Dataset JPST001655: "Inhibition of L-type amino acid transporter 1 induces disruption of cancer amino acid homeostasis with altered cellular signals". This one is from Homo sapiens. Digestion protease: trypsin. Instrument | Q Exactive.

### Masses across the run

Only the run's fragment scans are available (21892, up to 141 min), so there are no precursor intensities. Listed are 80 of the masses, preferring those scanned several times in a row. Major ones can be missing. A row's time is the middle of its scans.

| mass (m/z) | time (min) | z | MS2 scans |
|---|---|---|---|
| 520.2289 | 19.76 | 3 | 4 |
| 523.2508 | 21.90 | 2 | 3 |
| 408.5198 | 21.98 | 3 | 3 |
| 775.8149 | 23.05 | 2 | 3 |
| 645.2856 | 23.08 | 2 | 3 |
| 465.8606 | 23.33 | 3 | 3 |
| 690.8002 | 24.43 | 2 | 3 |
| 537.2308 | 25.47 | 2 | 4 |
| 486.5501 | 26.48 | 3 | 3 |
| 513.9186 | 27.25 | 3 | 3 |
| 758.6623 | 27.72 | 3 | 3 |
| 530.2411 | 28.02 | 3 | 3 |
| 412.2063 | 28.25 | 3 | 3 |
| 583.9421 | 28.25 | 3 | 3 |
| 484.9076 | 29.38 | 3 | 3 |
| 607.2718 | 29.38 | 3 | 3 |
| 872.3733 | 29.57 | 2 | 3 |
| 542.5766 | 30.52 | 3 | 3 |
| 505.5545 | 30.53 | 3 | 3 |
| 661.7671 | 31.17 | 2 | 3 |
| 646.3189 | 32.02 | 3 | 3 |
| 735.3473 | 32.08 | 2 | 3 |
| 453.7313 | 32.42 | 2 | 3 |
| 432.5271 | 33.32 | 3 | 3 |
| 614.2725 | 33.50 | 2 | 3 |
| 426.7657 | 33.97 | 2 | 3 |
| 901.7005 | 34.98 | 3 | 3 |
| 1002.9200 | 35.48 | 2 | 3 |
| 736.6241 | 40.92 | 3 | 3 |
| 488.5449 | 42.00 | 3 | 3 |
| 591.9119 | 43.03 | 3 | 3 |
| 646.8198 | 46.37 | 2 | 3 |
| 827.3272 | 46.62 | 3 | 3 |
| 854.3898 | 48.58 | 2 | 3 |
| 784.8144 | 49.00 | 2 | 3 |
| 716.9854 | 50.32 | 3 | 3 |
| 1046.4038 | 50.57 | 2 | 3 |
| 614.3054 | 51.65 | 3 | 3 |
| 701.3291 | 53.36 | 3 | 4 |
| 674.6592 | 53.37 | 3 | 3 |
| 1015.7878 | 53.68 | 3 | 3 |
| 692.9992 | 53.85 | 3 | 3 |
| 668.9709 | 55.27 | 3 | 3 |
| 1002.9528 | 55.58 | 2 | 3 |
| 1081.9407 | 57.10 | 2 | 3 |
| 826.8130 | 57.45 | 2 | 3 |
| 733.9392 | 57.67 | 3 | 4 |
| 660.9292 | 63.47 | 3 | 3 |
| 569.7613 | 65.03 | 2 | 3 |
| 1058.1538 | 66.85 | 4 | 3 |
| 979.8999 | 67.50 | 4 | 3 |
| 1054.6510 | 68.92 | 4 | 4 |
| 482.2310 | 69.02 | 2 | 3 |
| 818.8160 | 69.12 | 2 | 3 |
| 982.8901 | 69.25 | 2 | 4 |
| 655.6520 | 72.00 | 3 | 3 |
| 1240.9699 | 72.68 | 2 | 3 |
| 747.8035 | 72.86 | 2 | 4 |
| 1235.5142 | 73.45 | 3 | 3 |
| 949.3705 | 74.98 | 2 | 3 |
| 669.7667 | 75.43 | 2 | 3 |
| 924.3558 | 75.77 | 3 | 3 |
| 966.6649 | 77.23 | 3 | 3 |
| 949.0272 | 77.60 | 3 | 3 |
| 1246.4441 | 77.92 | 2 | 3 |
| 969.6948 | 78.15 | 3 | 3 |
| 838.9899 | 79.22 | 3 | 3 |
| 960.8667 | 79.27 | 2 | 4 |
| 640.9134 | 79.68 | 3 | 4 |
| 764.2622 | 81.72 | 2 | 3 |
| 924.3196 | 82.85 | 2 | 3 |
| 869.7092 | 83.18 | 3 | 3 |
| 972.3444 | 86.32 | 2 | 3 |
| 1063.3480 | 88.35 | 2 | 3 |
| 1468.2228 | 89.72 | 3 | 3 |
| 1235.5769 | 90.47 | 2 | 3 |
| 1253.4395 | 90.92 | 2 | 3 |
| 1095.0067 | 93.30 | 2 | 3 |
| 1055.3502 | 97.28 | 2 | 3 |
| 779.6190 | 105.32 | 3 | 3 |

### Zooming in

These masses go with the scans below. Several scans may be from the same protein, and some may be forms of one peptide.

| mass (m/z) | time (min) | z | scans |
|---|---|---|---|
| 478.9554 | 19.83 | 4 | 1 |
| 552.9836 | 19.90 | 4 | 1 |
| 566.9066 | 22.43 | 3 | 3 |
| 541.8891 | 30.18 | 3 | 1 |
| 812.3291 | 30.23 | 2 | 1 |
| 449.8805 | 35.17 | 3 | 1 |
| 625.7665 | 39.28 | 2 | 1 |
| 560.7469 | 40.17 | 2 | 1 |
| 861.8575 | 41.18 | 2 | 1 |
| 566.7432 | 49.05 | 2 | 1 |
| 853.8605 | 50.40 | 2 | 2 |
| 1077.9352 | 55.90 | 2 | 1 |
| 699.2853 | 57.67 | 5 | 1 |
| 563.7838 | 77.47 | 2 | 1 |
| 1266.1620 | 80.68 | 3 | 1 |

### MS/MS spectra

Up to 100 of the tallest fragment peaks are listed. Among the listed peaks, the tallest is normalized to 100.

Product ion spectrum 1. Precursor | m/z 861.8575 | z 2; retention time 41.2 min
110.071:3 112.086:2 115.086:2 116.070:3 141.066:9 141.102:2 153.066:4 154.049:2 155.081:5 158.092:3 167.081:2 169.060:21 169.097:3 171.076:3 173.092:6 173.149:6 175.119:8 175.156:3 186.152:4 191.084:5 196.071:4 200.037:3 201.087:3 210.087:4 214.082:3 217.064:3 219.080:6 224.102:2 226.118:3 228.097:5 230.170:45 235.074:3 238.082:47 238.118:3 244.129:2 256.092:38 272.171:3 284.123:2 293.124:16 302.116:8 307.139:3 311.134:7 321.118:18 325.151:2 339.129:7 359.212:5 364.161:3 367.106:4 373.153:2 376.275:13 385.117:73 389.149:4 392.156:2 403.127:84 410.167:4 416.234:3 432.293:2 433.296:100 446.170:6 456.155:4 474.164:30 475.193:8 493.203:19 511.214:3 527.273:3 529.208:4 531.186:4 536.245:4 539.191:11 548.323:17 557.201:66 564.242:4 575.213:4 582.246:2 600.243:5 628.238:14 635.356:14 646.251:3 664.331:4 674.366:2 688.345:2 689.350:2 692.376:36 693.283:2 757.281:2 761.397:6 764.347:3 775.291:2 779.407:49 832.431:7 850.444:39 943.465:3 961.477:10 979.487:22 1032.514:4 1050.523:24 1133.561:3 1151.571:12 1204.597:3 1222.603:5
Best candidate: [Acetyl]-SGS[Phospho]M[Oxidation]ATAEASGSDGK[TMT6plex]
Estimated confidence: 65%
Lower-ranked matches: [Acetyl]-S[Phospho]GSM[Oxidation]ATAEASGSDGK[TMT6plex], probability 35%
The peaks do not settle the modification site.
Source protein: Cytochrome b5 type B (CYB5B, O43169)
Marked peaks under the best match: 433.296 (y2) | 403.127 (b4-98) | 779.407 (y6) | 230.170 (whole tag) | 850.444 (y7) | 256.092 (b3-98) | 692.376 (y5) | 474.164 (b5-98) | 1050.523 (y9) | 979.487 (y8) | 169.060 (b2-18) | 548.323 (y3) | 635.356 (y4) | 376.275 (y1) | 1151.571 (y10) | 961.477 (y8-18) | 832.431 (y7-18) | 219.080 (internal M[Oxidation]A) | 173.092 (internal AT) | 761.397 (y6-18) | 155.081 (internal AT-18) | 1222.603 (y11) | 191.084 (internal M[Oxidation]A-28) | 1032.514 (y9-18) | 575.213 (b6-98) | 1204.597 (y11-18) | 201.087 (internal AE) | 226.118 (internal ATA-18) | 1133.561 (y10-18) | 646.251 (b7-98) | 775.291 (b8-98) | 674.366 (y5-18) | 244.129 (internal ATA)

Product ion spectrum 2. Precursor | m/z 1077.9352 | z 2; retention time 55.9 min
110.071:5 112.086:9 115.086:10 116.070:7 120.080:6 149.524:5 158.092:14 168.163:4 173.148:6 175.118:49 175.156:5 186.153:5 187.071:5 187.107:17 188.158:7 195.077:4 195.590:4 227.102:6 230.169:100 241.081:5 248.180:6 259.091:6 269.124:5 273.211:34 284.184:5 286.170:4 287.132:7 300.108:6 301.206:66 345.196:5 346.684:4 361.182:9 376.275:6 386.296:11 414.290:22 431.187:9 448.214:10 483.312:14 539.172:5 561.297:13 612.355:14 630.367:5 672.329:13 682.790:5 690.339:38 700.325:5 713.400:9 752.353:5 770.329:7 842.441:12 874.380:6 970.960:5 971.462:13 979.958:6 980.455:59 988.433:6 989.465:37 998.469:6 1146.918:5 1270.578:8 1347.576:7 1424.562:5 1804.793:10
Best candidate: [TMT6plex]-AIS[Phospho]ETEENS[Phospho]DELSGER
Estimated confidence: 70%
Lower-ranked matches: [TMT6plex]-AISET[Phospho]EENS[Phospho]DELSGER, probability 30%
The peaks do not settle the modification site.
Source protein: E3 ubiquitin-protein ligase Mdm2 (MDM2, Q00987)
Marked peaks under the best match: 230.169 (whole tag) | 301.206 (b1) | 175.118 (y1) | 690.339 (y6) | 273.211 (a1) | 414.290 (b2) | 483.312 (b3-98) | 612.355 (b4-98) | 158.092 (y1-17) | 561.297 (y5) | 672.329 (y6-18) | 842.441 (b6-98) | 386.296 (a2) | 448.214 (y4) | 431.187 (y4-17) | 361.182 (y3) | 713.400 (b5-98) | 112.086 (R-17 immonium) | 287.132 (y2-17) | 988.433 (y9-98) | 259.091 (internal EE) | 874.380 (y8-98) | 241.081 (internal EE-18) | 187.071 (internal GE)

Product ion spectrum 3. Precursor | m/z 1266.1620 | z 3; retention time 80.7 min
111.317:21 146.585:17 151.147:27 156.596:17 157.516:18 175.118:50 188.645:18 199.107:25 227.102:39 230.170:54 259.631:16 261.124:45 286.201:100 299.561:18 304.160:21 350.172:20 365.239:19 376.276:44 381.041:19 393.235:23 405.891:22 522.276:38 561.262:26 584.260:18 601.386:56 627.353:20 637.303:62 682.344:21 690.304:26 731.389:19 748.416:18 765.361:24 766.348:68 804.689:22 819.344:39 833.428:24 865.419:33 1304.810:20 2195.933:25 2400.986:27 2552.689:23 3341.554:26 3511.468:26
Best candidate: no confident match

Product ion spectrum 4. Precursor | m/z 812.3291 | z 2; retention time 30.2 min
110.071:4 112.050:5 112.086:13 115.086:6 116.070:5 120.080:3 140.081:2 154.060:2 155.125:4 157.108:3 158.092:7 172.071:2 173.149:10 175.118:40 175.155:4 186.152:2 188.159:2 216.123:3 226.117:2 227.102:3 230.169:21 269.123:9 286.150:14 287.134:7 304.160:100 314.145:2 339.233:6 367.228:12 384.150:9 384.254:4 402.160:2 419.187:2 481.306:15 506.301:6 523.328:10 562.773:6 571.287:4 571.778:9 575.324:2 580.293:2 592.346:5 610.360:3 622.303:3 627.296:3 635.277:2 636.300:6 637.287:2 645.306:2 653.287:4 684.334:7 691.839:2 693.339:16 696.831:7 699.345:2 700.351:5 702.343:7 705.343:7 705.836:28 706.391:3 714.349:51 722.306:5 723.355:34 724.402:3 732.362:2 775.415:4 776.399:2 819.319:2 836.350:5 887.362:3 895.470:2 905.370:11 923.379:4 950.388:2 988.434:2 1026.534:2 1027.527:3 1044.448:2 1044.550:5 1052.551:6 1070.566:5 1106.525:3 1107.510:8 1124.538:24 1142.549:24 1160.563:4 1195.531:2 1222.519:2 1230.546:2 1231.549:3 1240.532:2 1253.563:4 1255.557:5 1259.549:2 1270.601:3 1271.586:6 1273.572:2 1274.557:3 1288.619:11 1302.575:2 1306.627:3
Best candidate: [TMT6plex]-HRS[Phospho]NS[Phospho]FSDER
Estimated confidence: 90%
Lower-ranked matches: [TMT6plex]-HRS[Phospho]NSFS[Phospho]DER, probability 10%
The peaks do not settle the modification site.
Source protein: Neuroblast differentiation-associated protein AHNAK (AHNAK, Q09666)
Marked peaks under the best match: 304.160 (y2) | 175.118 (y1) | 230.169 (whole tag) | 286.150 (y2-18) | 112.086 (R-17 immonium) | 367.228 (b1) | 523.328 (b2) | 287.134 (y2-17) | 158.092 (y1-17) | 506.301 (b2-17) | 339.233 (a1) | 592.346 (b3-98) | 722.306 (y6-98) | 836.350 (y7-98) | 653.287 (y5) | 110.071 (H immonium) | 157.108 (y1-18) | 120.080 (F immonium) | 706.391 (b4-98) | 419.187 (y3) | 635.277 (y5-18) | 1222.519 (b8-98) | 402.160 (y3-17)

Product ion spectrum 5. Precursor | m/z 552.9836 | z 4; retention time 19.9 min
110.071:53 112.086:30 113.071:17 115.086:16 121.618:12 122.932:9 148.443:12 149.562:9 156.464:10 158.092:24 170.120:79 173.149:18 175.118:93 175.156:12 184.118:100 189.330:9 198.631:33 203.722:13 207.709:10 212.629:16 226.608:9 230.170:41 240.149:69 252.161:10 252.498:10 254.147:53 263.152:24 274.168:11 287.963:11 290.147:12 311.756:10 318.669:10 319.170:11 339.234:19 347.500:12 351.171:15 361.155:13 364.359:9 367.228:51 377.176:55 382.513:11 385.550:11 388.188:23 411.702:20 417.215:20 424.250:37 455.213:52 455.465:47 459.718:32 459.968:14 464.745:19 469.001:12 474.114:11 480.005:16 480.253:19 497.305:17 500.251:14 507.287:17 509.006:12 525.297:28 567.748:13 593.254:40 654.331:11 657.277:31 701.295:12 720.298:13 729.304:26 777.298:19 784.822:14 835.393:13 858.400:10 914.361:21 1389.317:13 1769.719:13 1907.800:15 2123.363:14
Best candidate: [TMT6plex]-HGTEGSGGERHS[Phospho]DTDSDR
Estimated confidence: 90%
Source protein: Translocation protein SEC62 (SEC62, Q99442)
Marked peaks: 184.118 (b1^2+) | 175.118 (y1) | 377.176 (y3) | 254.147 (b3-18^2+) | 110.071 (H immonium) | 367.228 (b1) | 230.170 (whole tag) | 593.254 (y5) | 424.250 (b2) | 657.277 (y12-98^2+) | 112.086 (R-17 immonium) | 525.297 (b3) | 729.304 (y14-98^2+) | 158.092 (y1-17) | 263.152 (b3^2+) | 914.361 (y8-98) | 777.298 (y7-98) | 339.234 (a1) | 507.287 (b3-18) | 497.305 (a3) | 212.629 (b2^2+) | 290.147 (y2) | 318.669 (b4-18^2+)

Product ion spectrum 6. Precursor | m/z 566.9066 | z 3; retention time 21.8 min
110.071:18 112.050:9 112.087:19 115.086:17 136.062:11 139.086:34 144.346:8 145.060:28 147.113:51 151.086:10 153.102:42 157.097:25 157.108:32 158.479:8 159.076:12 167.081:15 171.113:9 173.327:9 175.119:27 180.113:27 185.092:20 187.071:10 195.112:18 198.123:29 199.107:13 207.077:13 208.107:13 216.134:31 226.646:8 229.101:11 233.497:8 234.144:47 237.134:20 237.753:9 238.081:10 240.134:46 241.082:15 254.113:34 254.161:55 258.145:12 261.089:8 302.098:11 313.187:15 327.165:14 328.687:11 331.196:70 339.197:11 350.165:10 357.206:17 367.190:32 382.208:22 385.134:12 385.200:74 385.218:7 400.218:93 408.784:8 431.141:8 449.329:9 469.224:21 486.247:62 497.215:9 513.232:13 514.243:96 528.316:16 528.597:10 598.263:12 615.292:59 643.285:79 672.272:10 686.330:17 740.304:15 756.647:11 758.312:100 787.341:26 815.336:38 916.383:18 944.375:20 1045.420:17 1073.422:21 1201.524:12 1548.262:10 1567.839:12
Best candidate: none found

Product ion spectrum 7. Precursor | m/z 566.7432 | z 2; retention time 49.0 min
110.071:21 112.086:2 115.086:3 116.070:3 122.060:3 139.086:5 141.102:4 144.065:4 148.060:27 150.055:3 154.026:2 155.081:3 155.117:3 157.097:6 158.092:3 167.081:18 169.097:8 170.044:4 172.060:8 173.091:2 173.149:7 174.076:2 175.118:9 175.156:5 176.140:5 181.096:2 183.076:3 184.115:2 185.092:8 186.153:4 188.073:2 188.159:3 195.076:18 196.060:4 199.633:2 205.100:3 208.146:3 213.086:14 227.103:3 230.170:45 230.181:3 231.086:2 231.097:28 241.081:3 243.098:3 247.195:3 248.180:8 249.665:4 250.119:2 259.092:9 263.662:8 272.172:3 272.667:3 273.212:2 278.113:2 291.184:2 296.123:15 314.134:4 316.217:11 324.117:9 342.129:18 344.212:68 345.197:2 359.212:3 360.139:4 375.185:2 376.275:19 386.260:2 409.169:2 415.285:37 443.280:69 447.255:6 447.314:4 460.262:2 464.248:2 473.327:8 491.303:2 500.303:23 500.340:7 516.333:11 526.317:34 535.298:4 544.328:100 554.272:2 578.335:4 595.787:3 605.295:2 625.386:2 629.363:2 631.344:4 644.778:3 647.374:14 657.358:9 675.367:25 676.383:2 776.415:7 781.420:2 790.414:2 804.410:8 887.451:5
Best candidate: [TMT6plex]-NVTMET[Phospho]E
Estimated confidence: 99%
Source protein: Signal recognition particle 9 kDa protein (SRP9, P49458)
Marked peaks: 544.328 (b3) | 443.280 (b2) | 344.212 (b1) | 230.170 (whole tag) | 415.285 (a2) | 526.317 (b3-18) | 231.097 (y2-98) | 148.060 (y1) | 675.367 (b4) | 647.374 (a4) | 516.333 (a3) | 316.217 (a1) | 657.358 (b4-18) | 804.410 (b5) | 776.415 (a5) | 887.451 (b6-98) | 360.139 (y3-98)

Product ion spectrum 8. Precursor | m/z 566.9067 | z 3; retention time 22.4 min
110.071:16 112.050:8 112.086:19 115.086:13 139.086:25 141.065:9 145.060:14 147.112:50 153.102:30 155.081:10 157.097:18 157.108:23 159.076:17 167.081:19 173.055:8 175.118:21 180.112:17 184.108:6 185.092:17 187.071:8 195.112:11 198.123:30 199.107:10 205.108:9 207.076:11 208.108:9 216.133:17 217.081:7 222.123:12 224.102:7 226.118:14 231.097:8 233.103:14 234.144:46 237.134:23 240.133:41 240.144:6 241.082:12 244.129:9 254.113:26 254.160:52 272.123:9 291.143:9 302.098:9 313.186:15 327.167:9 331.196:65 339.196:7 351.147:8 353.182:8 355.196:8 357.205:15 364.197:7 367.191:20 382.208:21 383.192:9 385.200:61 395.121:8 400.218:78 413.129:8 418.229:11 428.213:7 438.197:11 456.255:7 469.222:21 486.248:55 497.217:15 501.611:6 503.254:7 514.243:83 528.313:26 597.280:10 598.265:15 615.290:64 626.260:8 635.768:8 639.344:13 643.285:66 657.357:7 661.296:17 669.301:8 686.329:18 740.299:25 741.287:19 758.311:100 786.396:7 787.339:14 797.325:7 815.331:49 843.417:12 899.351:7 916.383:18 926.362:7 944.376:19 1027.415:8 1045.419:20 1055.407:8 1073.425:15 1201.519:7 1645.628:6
Best candidate: [Acetyl]-M[Oxidation]AERPGSPGS[Phospho]REMR
Estimated confidence: 25%
Source protein: Zinc finger protein 722 (ZNF722, A0A1W2PQL4), if the peptide is right
Marked peaks: 643.285 (b5) | 615.290 (a5) | 157.108 (y1-18) | 175.118 (y1) | 112.086 (R-17 immonium) | 787.339 (b7) | 626.260 (b5-17)

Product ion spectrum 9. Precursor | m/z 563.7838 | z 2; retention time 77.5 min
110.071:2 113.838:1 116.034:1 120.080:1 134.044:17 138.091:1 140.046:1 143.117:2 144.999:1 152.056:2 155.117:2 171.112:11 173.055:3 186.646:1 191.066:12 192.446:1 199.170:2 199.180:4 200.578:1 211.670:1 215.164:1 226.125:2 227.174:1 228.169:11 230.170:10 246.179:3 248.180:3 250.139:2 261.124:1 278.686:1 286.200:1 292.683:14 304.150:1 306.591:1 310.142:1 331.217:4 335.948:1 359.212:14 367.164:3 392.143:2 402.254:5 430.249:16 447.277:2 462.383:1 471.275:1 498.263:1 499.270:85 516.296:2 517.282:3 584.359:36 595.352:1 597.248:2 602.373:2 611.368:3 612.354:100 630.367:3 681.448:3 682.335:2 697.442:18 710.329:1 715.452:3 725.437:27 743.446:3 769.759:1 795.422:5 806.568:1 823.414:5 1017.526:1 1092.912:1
Best candidate: [TMT6plex]-EAS[Phospho]ILLGD
Estimated confidence: 99%
Source protein: Exosome complex component RRP41 (EXOSC4, Q9NPD3)
Marked peaks: 612.354 (b4-98) | 499.270 (b3-98) | 725.437 (b5-98) | 134.044 (y1) | 430.249 (b2) | 359.212 (b1) | 191.066 (y2) | 171.112 (internal LG) | 230.170 (whole tag) | 402.254 (a2) | 823.414 (b5) | 795.422 (a5) | 331.217 (a1) | 199.180 (internal IL-28) | 173.055 (y2-18) | 143.117 (internal LG-28) | 597.248 (b3) | 682.335 (a4) | 304.150 (y3) | 710.329 (b4) | 227.174 (internal IL) | 116.034 (y1-18)

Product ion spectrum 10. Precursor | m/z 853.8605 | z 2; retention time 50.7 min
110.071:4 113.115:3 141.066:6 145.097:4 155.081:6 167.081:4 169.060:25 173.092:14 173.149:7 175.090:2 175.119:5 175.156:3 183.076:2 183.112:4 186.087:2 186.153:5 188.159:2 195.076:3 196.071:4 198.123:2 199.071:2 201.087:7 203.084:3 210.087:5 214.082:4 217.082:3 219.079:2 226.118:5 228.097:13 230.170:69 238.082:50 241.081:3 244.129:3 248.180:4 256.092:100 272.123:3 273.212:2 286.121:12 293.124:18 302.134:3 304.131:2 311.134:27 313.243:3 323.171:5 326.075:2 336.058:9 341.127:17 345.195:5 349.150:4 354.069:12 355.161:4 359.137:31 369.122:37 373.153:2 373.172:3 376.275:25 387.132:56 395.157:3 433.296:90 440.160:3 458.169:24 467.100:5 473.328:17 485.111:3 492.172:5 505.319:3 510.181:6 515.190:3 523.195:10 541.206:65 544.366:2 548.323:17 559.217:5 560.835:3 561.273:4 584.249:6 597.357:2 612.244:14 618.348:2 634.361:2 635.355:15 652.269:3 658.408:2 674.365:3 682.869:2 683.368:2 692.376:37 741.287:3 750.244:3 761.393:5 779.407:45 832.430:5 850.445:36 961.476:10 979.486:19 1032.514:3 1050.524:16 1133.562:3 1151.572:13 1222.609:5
Best candidate: [Acetyl]-S[Phospho]GSMATAEASGSDGK[TMT6plex]
Estimated confidence: 75%
Lower-ranked matches: [Acetyl]-SGS[Phospho]MATAEASGSDGK[TMT6plex], probability 25%
The peaks do not settle the modification site.
Source protein: Cytochrome b5 type B (CYB5B, O43169)
Marked peaks under the best match: 256.092 (b3-98) | 433.296 (y2) | 230.170 (whole tag) | 387.132 (b4-98) | 779.407 (y6) | 692.376 (y5) | 850.445 (y7) | 169.060 (b2-98) | 376.275 (y1) | 458.169 (b5-98) | 979.486 (y8) | 548.323 (y3) | 1050.524 (y9) | 635.355 (y4) | 173.092 (internal AT) | 1151.572 (y10) | 354.069 (b3) | 286.121 (internal MAT-18) | 961.476 (y8-18) | 336.058 (b3-18) | 201.087 (internal AE) | 155.081 (internal AT-18) | 1222.609 (y11) | 832.430 (y7-18) | 559.217 (b6-98) | 226.118 (internal ATA-18) | 761.393 (y6-18) | 467.100 (b4-18) | 145.097 (internal AT-28) | 674.365 (y5-18) | 203.084 (internal MA) | 1133.562 (y10-18) | 1032.514 (y9-18) | 302.134 (internal TAE) | 272.123 (internal AEA) | 373.172 (internal ATAE) | 485.111 (b4) | 244.129 (internal ATA) | 183.076 (internal AE-18) | 304.131 (internal MAT) | 219.079 (internal SM) | 175.090 (internal MA-28) | 326.075 (a3)

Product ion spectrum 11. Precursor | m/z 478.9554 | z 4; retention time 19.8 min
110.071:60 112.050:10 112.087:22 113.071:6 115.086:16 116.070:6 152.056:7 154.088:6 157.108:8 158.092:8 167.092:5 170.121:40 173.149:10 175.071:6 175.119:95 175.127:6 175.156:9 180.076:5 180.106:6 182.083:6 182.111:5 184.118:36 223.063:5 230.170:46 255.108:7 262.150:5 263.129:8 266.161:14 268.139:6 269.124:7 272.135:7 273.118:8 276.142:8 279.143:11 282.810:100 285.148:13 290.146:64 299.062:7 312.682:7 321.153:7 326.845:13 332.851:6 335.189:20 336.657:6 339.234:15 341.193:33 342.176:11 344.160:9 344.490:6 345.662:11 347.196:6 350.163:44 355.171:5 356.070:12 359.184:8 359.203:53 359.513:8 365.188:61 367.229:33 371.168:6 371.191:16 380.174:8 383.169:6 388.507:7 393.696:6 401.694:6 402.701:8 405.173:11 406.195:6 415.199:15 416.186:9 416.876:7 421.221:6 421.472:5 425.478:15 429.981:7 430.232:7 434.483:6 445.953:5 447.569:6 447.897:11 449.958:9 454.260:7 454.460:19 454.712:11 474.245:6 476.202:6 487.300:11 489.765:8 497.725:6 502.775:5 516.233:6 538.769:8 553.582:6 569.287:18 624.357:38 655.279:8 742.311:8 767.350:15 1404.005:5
Best candidate: [TMT6plex]-HSDTDS[Phospho]DRREDDR
Estimated confidence: 55%
Lower-ranked matches: [TMT6plex]-HSDT[Phospho]DSDRREDDR, probability 40%
The peaks do not settle the modification site.
Source protein: Translocation protein SEC62 (SEC62, Q99442)
Marked peaks under the best match: 282.810 (y6^3+) | 175.119 (y1) | 290.146 (y2) | 110.071 (H immonium) | 230.170 (whole tag) | 184.118 (b1^2+) | 367.229 (b1) | 112.087 (R-17 immonium) | 454.460 (p-98^4+) | 569.287 (b3) | 767.350 (b5-18) | 415.199 (y6-17^2+) | 339.234 (a1) | 285.148 (b3^2+) | 454.712 (p-98^4+ iso1) | 345.662 (y5^2+) | 405.173 (y3) | 158.092 (y1-17) | 273.118 (y2-17) | 157.108 (y1-18) | 276.142 (b3-18^2+) | 454.260 (b2) | 321.153 (y7^3+) | 272.135 (y2-18) | 336.657 (y5-18^2+)

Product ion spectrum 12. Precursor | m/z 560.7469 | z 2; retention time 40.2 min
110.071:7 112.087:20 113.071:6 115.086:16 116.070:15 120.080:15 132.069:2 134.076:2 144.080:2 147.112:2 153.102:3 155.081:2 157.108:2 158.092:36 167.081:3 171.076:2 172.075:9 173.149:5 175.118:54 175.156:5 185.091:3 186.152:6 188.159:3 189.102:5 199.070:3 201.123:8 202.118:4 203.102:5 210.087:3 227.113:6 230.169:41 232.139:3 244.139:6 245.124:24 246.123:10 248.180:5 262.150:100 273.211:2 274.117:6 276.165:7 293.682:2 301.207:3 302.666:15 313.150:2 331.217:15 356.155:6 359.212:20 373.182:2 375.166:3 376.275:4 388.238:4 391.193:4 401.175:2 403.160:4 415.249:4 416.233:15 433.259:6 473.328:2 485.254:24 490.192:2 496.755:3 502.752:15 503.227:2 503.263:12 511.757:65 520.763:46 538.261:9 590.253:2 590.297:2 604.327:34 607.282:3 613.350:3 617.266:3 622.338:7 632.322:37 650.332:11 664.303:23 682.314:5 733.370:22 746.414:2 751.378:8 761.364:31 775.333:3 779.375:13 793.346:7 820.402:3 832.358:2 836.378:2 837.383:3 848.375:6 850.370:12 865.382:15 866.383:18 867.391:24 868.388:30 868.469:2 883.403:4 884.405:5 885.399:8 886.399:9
Best candidate: [TMT6plex]-EGS[Phospho]FESR
Estimated confidence: 98%
Source protein: 1-phosphatidylinositol 4,5-bisphosphate phosphodiesterase gamma-1 (PLCG1, P19174)
Marked peaks: 262.150 (y2) | 511.757 (p-98^2+) | 175.118 (y1) | 230.169 (whole tag) | 632.322 (b4-98) | 158.092 (y1-17) | 761.364 (b5-98) | 245.124 (y2-17) | 485.254 (b3-98) | 664.303 (y6-98) | 359.212 (b1) | 112.087 (R-17 immonium) | 416.233 (b2) | 120.080 (F immonium) | 331.217 (a1) | 538.261 (y4) | 244.139 (y2-18) | 391.193 (y3) | 388.238 (a2) | 607.282 (y5-98) | 157.108 (y1-18) | 373.182 (y3-18)

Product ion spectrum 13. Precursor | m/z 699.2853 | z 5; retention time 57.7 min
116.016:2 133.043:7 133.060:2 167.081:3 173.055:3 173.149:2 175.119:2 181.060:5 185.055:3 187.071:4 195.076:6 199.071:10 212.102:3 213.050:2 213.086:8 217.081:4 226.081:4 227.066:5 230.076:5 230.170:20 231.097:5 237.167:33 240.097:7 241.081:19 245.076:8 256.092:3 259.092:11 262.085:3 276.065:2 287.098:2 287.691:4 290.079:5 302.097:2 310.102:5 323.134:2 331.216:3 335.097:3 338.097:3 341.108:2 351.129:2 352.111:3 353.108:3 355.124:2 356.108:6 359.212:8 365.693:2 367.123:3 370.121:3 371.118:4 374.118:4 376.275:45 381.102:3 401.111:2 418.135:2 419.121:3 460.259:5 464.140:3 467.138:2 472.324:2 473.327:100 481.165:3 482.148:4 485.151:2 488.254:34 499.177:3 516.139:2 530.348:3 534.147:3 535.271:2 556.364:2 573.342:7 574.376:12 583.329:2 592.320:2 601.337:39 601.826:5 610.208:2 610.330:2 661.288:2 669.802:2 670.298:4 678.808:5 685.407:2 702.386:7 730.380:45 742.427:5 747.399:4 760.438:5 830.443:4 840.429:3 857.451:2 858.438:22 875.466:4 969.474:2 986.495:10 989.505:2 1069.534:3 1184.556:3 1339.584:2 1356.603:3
Best candidate: [TMT6plex]-EELEQQT[Phospho]DGDC[Carbamidomethyl]EEDEEEENDGETPK[TMT6plex]
Estimated confidence: 99%
Source protein: Translocation protein SEC62 (SEC62, Q99442)
Marked peaks: 473.327 (y2) | 730.380 (b4) | 376.275 (y1) | 601.337 (b3) | 488.254 (b2) | 237.167 (y2^2+) | 858.438 (b5) | 230.170 (whole tag) | 241.081 (internal EE-18) | 574.376 (y3) | 259.092 (internal EE) | 986.495 (b6) | 359.212 (b1) | 245.076 (internal ED) | 213.086 (internal ET-18) | 133.043 (C(cam) immonium) | 702.386 (a4) | 573.342 (a3) | 356.108 (internal EED-18) | 290.079 (internal C[Carbamidomethyl]E) | 760.438 (y5) | 230.076 (internal ND) | 460.259 (a2) | 231.097 (internal ET) | 227.066 (internal ED-18) | 742.427 (y5-18) | 217.081 (internal ED-28) | 830.443 (a5) | 875.466 (y6) | 187.071 (internal GE) | 374.118 (internal EED) | 287.691 (y3^2+) | 1184.556 (b8-98) | 534.147 (internal DC[Carbamidomethyl]EE) | 1356.603 (b10-98) | 173.055 (internal DG) | 840.429 (b5-18) | 419.121 (internal C[Carbamidomethyl]EE) | 331.216 (a1) | 1069.534 (b7-98) | 262.085 (internal C[Carbamidomethyl]E-28) | 969.474 (b6-17) | 857.451 (y6-18) | 287.098 (internal NDG) | 685.407 (y4-18) | 302.097 (internal DGE) | 556.364 (y3-18) | 276.065 (internal DC[Carbamidomethyl]) | 583.329 (b3-18) | 401.111 (internal C[Carbamidomethyl]EE-18) | 989.505 (y7)

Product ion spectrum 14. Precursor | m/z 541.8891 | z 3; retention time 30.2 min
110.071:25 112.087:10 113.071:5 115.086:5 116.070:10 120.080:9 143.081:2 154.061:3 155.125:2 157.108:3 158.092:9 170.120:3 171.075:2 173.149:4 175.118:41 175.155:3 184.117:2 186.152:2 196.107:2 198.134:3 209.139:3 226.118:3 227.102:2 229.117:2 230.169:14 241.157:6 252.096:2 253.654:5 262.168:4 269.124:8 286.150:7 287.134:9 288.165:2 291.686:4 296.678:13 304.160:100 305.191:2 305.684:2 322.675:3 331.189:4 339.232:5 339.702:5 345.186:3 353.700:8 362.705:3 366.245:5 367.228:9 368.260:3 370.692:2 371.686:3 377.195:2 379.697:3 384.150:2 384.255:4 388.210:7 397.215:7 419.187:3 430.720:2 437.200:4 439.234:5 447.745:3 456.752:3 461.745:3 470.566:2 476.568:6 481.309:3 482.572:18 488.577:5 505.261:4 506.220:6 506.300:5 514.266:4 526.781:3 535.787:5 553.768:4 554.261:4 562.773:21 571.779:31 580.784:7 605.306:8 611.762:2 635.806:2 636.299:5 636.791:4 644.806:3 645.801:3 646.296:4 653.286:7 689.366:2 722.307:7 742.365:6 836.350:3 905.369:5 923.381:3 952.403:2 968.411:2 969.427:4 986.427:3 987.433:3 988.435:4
Same neutral mass as scan 4, at another charge and at about the same time. The peaks in common include that scan's b1, y1, y2, y3 and y5.
Best candidate: [TMT6plex]-HRS[Phospho]NS[Phospho]FSDER
Estimated confidence: 99%
Source protein: Neuroblast differentiation-associated protein AHNAK (AHNAK, Q09666)
Marked peaks: 304.160 (y2) | 175.118 (y1) | 110.071 (H immonium) | 230.169 (whole tag) | 296.678 (b3-98^2+) | 112.087 (R-17 immonium) | 287.134 (y2-17) | 158.092 (y1-17) | 120.080 (F immonium) | 367.228 (b1) | 353.700 (b4-98^2+) | 722.307 (y6-98) | 286.150 (y2-18) | 653.286 (y5) | 506.220 (y4) | 253.654 (b2-17^2+) | 339.232 (a1) | 506.300 (b2-17) | 262.168 (b2^2+) | 437.200 (b5-98^2+) | 157.108 (y1-18) | 836.350 (y7-98) | 419.187 (y3) | 184.117 (b1^2+) | 611.762 (b8-98^2+)

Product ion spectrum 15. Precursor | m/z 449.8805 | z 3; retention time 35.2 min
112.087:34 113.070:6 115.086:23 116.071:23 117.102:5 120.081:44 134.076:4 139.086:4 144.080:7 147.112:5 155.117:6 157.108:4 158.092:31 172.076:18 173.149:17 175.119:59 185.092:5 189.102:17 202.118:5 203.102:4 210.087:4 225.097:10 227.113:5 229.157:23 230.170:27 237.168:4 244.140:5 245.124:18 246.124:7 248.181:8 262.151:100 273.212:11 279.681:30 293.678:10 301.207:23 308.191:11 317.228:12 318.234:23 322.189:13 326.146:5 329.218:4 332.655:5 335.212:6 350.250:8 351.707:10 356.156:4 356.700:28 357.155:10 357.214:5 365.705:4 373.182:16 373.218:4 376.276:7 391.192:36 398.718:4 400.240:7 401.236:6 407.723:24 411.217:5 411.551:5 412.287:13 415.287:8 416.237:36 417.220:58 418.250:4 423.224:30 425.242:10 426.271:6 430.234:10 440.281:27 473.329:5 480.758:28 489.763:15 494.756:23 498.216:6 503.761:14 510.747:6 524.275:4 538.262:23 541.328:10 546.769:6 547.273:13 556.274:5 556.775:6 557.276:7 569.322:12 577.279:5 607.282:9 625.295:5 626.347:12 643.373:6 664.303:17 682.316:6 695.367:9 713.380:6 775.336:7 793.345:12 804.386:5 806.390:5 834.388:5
Compared with scan 12, this peptide measures about 227.14 Da heavier. Recurring here: that scan's y1, y2, y3 and y4. Moved by the same mass: that scan's b2 to 643.373 (b4 here).
Best candidate: [TMT6plex]-AREGS[Phospho]FESR
Estimated confidence: 99%
Source protein: 1-phosphatidylinositol 4,5-bisphosphate phosphodiesterase gamma-1 (PLCG1, P19174)
Marked peaks: 262.151 (y2) | 175.119 (y1) | 417.220 (p-98^3+) | 120.081 (F immonium) | 391.192 (y3) | 112.087 (R-17 immonium) | 158.092 (y1-17) | 356.700 (b5-98^2+) | 440.281 (b2-17) | 230.170 (whole tag) | 301.207 (b1) | 229.157 (b2^2+) | 538.262 (y4) | 494.756 (b7-98^2+) | 245.124 (y2-17) | 664.303 (y6-98) | 373.182 (y3-18) | 322.189 (b4^2+) | 793.345 (b5-17) | 626.347 (b4-17) | 569.322 (b3-17) | 273.212 (a1) | 430.234 (b6-98^2+) | 293.678 (b3^2+) | 607.282 (y5-98) | 643.373 (b4) | 244.140 (y2-18) | 332.655 (y6-98^2+) | 157.108 (y1-18)

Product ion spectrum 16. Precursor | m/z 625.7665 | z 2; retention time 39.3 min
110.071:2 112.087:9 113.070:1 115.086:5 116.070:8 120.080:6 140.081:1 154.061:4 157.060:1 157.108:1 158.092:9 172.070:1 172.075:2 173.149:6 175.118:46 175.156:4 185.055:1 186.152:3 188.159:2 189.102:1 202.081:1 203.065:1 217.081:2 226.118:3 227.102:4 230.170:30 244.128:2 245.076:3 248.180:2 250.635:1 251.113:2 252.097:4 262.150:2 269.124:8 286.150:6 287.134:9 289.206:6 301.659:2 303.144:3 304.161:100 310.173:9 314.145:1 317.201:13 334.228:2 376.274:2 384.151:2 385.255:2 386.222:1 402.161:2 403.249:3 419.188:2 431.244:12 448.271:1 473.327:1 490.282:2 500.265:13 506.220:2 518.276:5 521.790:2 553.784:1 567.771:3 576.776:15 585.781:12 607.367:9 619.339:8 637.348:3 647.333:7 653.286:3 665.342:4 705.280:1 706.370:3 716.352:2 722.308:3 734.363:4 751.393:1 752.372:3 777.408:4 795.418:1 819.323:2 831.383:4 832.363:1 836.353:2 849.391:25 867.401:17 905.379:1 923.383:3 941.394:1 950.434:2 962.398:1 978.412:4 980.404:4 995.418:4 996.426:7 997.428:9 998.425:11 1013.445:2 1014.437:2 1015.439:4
Relative to scan 4, this peptide measures about 373.13 Da lighter. Shared peaks include scan 4's y1, y2, y3 and y5.
Best candidate: [TMT6plex]-SNS[Phospho]FSDER
Estimated confidence: 95%
Source protein: Neuroblast differentiation-associated protein AHNAK (AHNAK, Q09666)
Marked peaks: 304.161 (y2) | 175.118 (y1) | 230.170 (whole tag) | 849.391 (b6-98) | 576.776 (p-98^2+) | 500.265 (b3-98) | 317.201 (b1) | 431.244 (b2) | 287.134 (y2-17) | 158.092 (y1-17) | 112.087 (R-17 immonium) | 647.333 (b4-98) | 120.080 (F immonium) | 286.150 (y2-18) | 289.206 (a1) | 734.363 (b5-98) | 403.249 (a2) | 653.286 (y5) | 722.308 (y6-98) | 245.076 (internal DE) | 402.161 (y3-17) | 836.353 (y7-98) | 217.081 (internal DE-28) | 506.220 (y4) | 419.188 (y3) | 157.108 (y1-18) | 203.065 (internal SD) | 185.055 (internal SD-18)

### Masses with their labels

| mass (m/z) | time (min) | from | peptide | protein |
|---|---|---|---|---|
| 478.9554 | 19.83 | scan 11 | [TMT6plex]-HSDTDS[Phospho]DRREDDR (site uncertain) | SEC62 |
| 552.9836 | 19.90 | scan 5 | [TMT6plex]-HGTEGSGGERHS[Phospho]DTDSDR | SEC62 |
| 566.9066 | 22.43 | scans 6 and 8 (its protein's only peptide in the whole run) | [Acetyl]-M[Oxidation]AERPGSPGS[Phospho]REMR (only a guess) | ZNF722, if the peptide is right (rests on one peptide) |
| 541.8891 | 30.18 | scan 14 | [TMT6plex]-HRS[Phospho]NS[Phospho]FSDER | AHNAK |
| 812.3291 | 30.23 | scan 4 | [TMT6plex]-HRS[Phospho]NS[Phospho]FSDER (site uncertain) | AHNAK |
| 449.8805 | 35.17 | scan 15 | [TMT6plex]-AREGS[Phospho]FESR | PLCG1 |
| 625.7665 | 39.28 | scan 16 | [TMT6plex]-SNS[Phospho]FSDER | AHNAK |
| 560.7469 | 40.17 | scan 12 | [TMT6plex]-EGS[Phospho]FESR | PLCG1 |
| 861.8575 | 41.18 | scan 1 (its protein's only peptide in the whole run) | [Acetyl]-SGS[Phospho]M[Oxidation]ATAEASGSDGK[TMT6plex] (site uncertain) | CYB5B (rests on one peptide) |
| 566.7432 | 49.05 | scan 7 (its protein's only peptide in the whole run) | [TMT6plex]-NVTMET[Phospho]E | SRP9 (rests on one peptide) |
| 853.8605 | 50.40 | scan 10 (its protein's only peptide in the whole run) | [Acetyl]-S[Phospho]GSMATAEASGSDGK[TMT6plex] (site uncertain) | CYB5B (rests on one peptide) |
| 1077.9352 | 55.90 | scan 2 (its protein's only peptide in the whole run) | [TMT6plex]-AIS[Phospho]ETEENS[Phospho]DELSGER (site uncertain) | MDM2 (rests on one peptide) |
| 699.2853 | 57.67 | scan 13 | [TMT6plex]-EELEQQT[Phospho]DGDC[Carbamidomethyl]EEDEEEENDGETPK[TMT6plex] | SEC62 |
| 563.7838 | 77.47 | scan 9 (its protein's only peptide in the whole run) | [TMT6plex]-EAS[Phospho]ILLGD | EXOSC4 (rests on one peptide) |
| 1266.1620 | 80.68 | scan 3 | unknown | - |

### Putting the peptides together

- Scans 4, 14 and 16: 2 peptides of Neuroblast differentiation-associated protein AHNAK (AHNAK, Q09666). These scans cover residues 5778-5787 of its 5890 residues.
- Scans 5, 11 and 13: 3 peptides of Translocation protein SEC62 (SEC62, Q99442). These scans cover residues 330-352 and 369-393 of its 399 residues.
- Scans 12 and 15: 2 peptides of 1-phosphatidylinositol 4,5-bisphosphate phosphodiesterase gamma-1 (PLCG1, P19174). These scans cover residues 1244-1252 of its 1290 residues.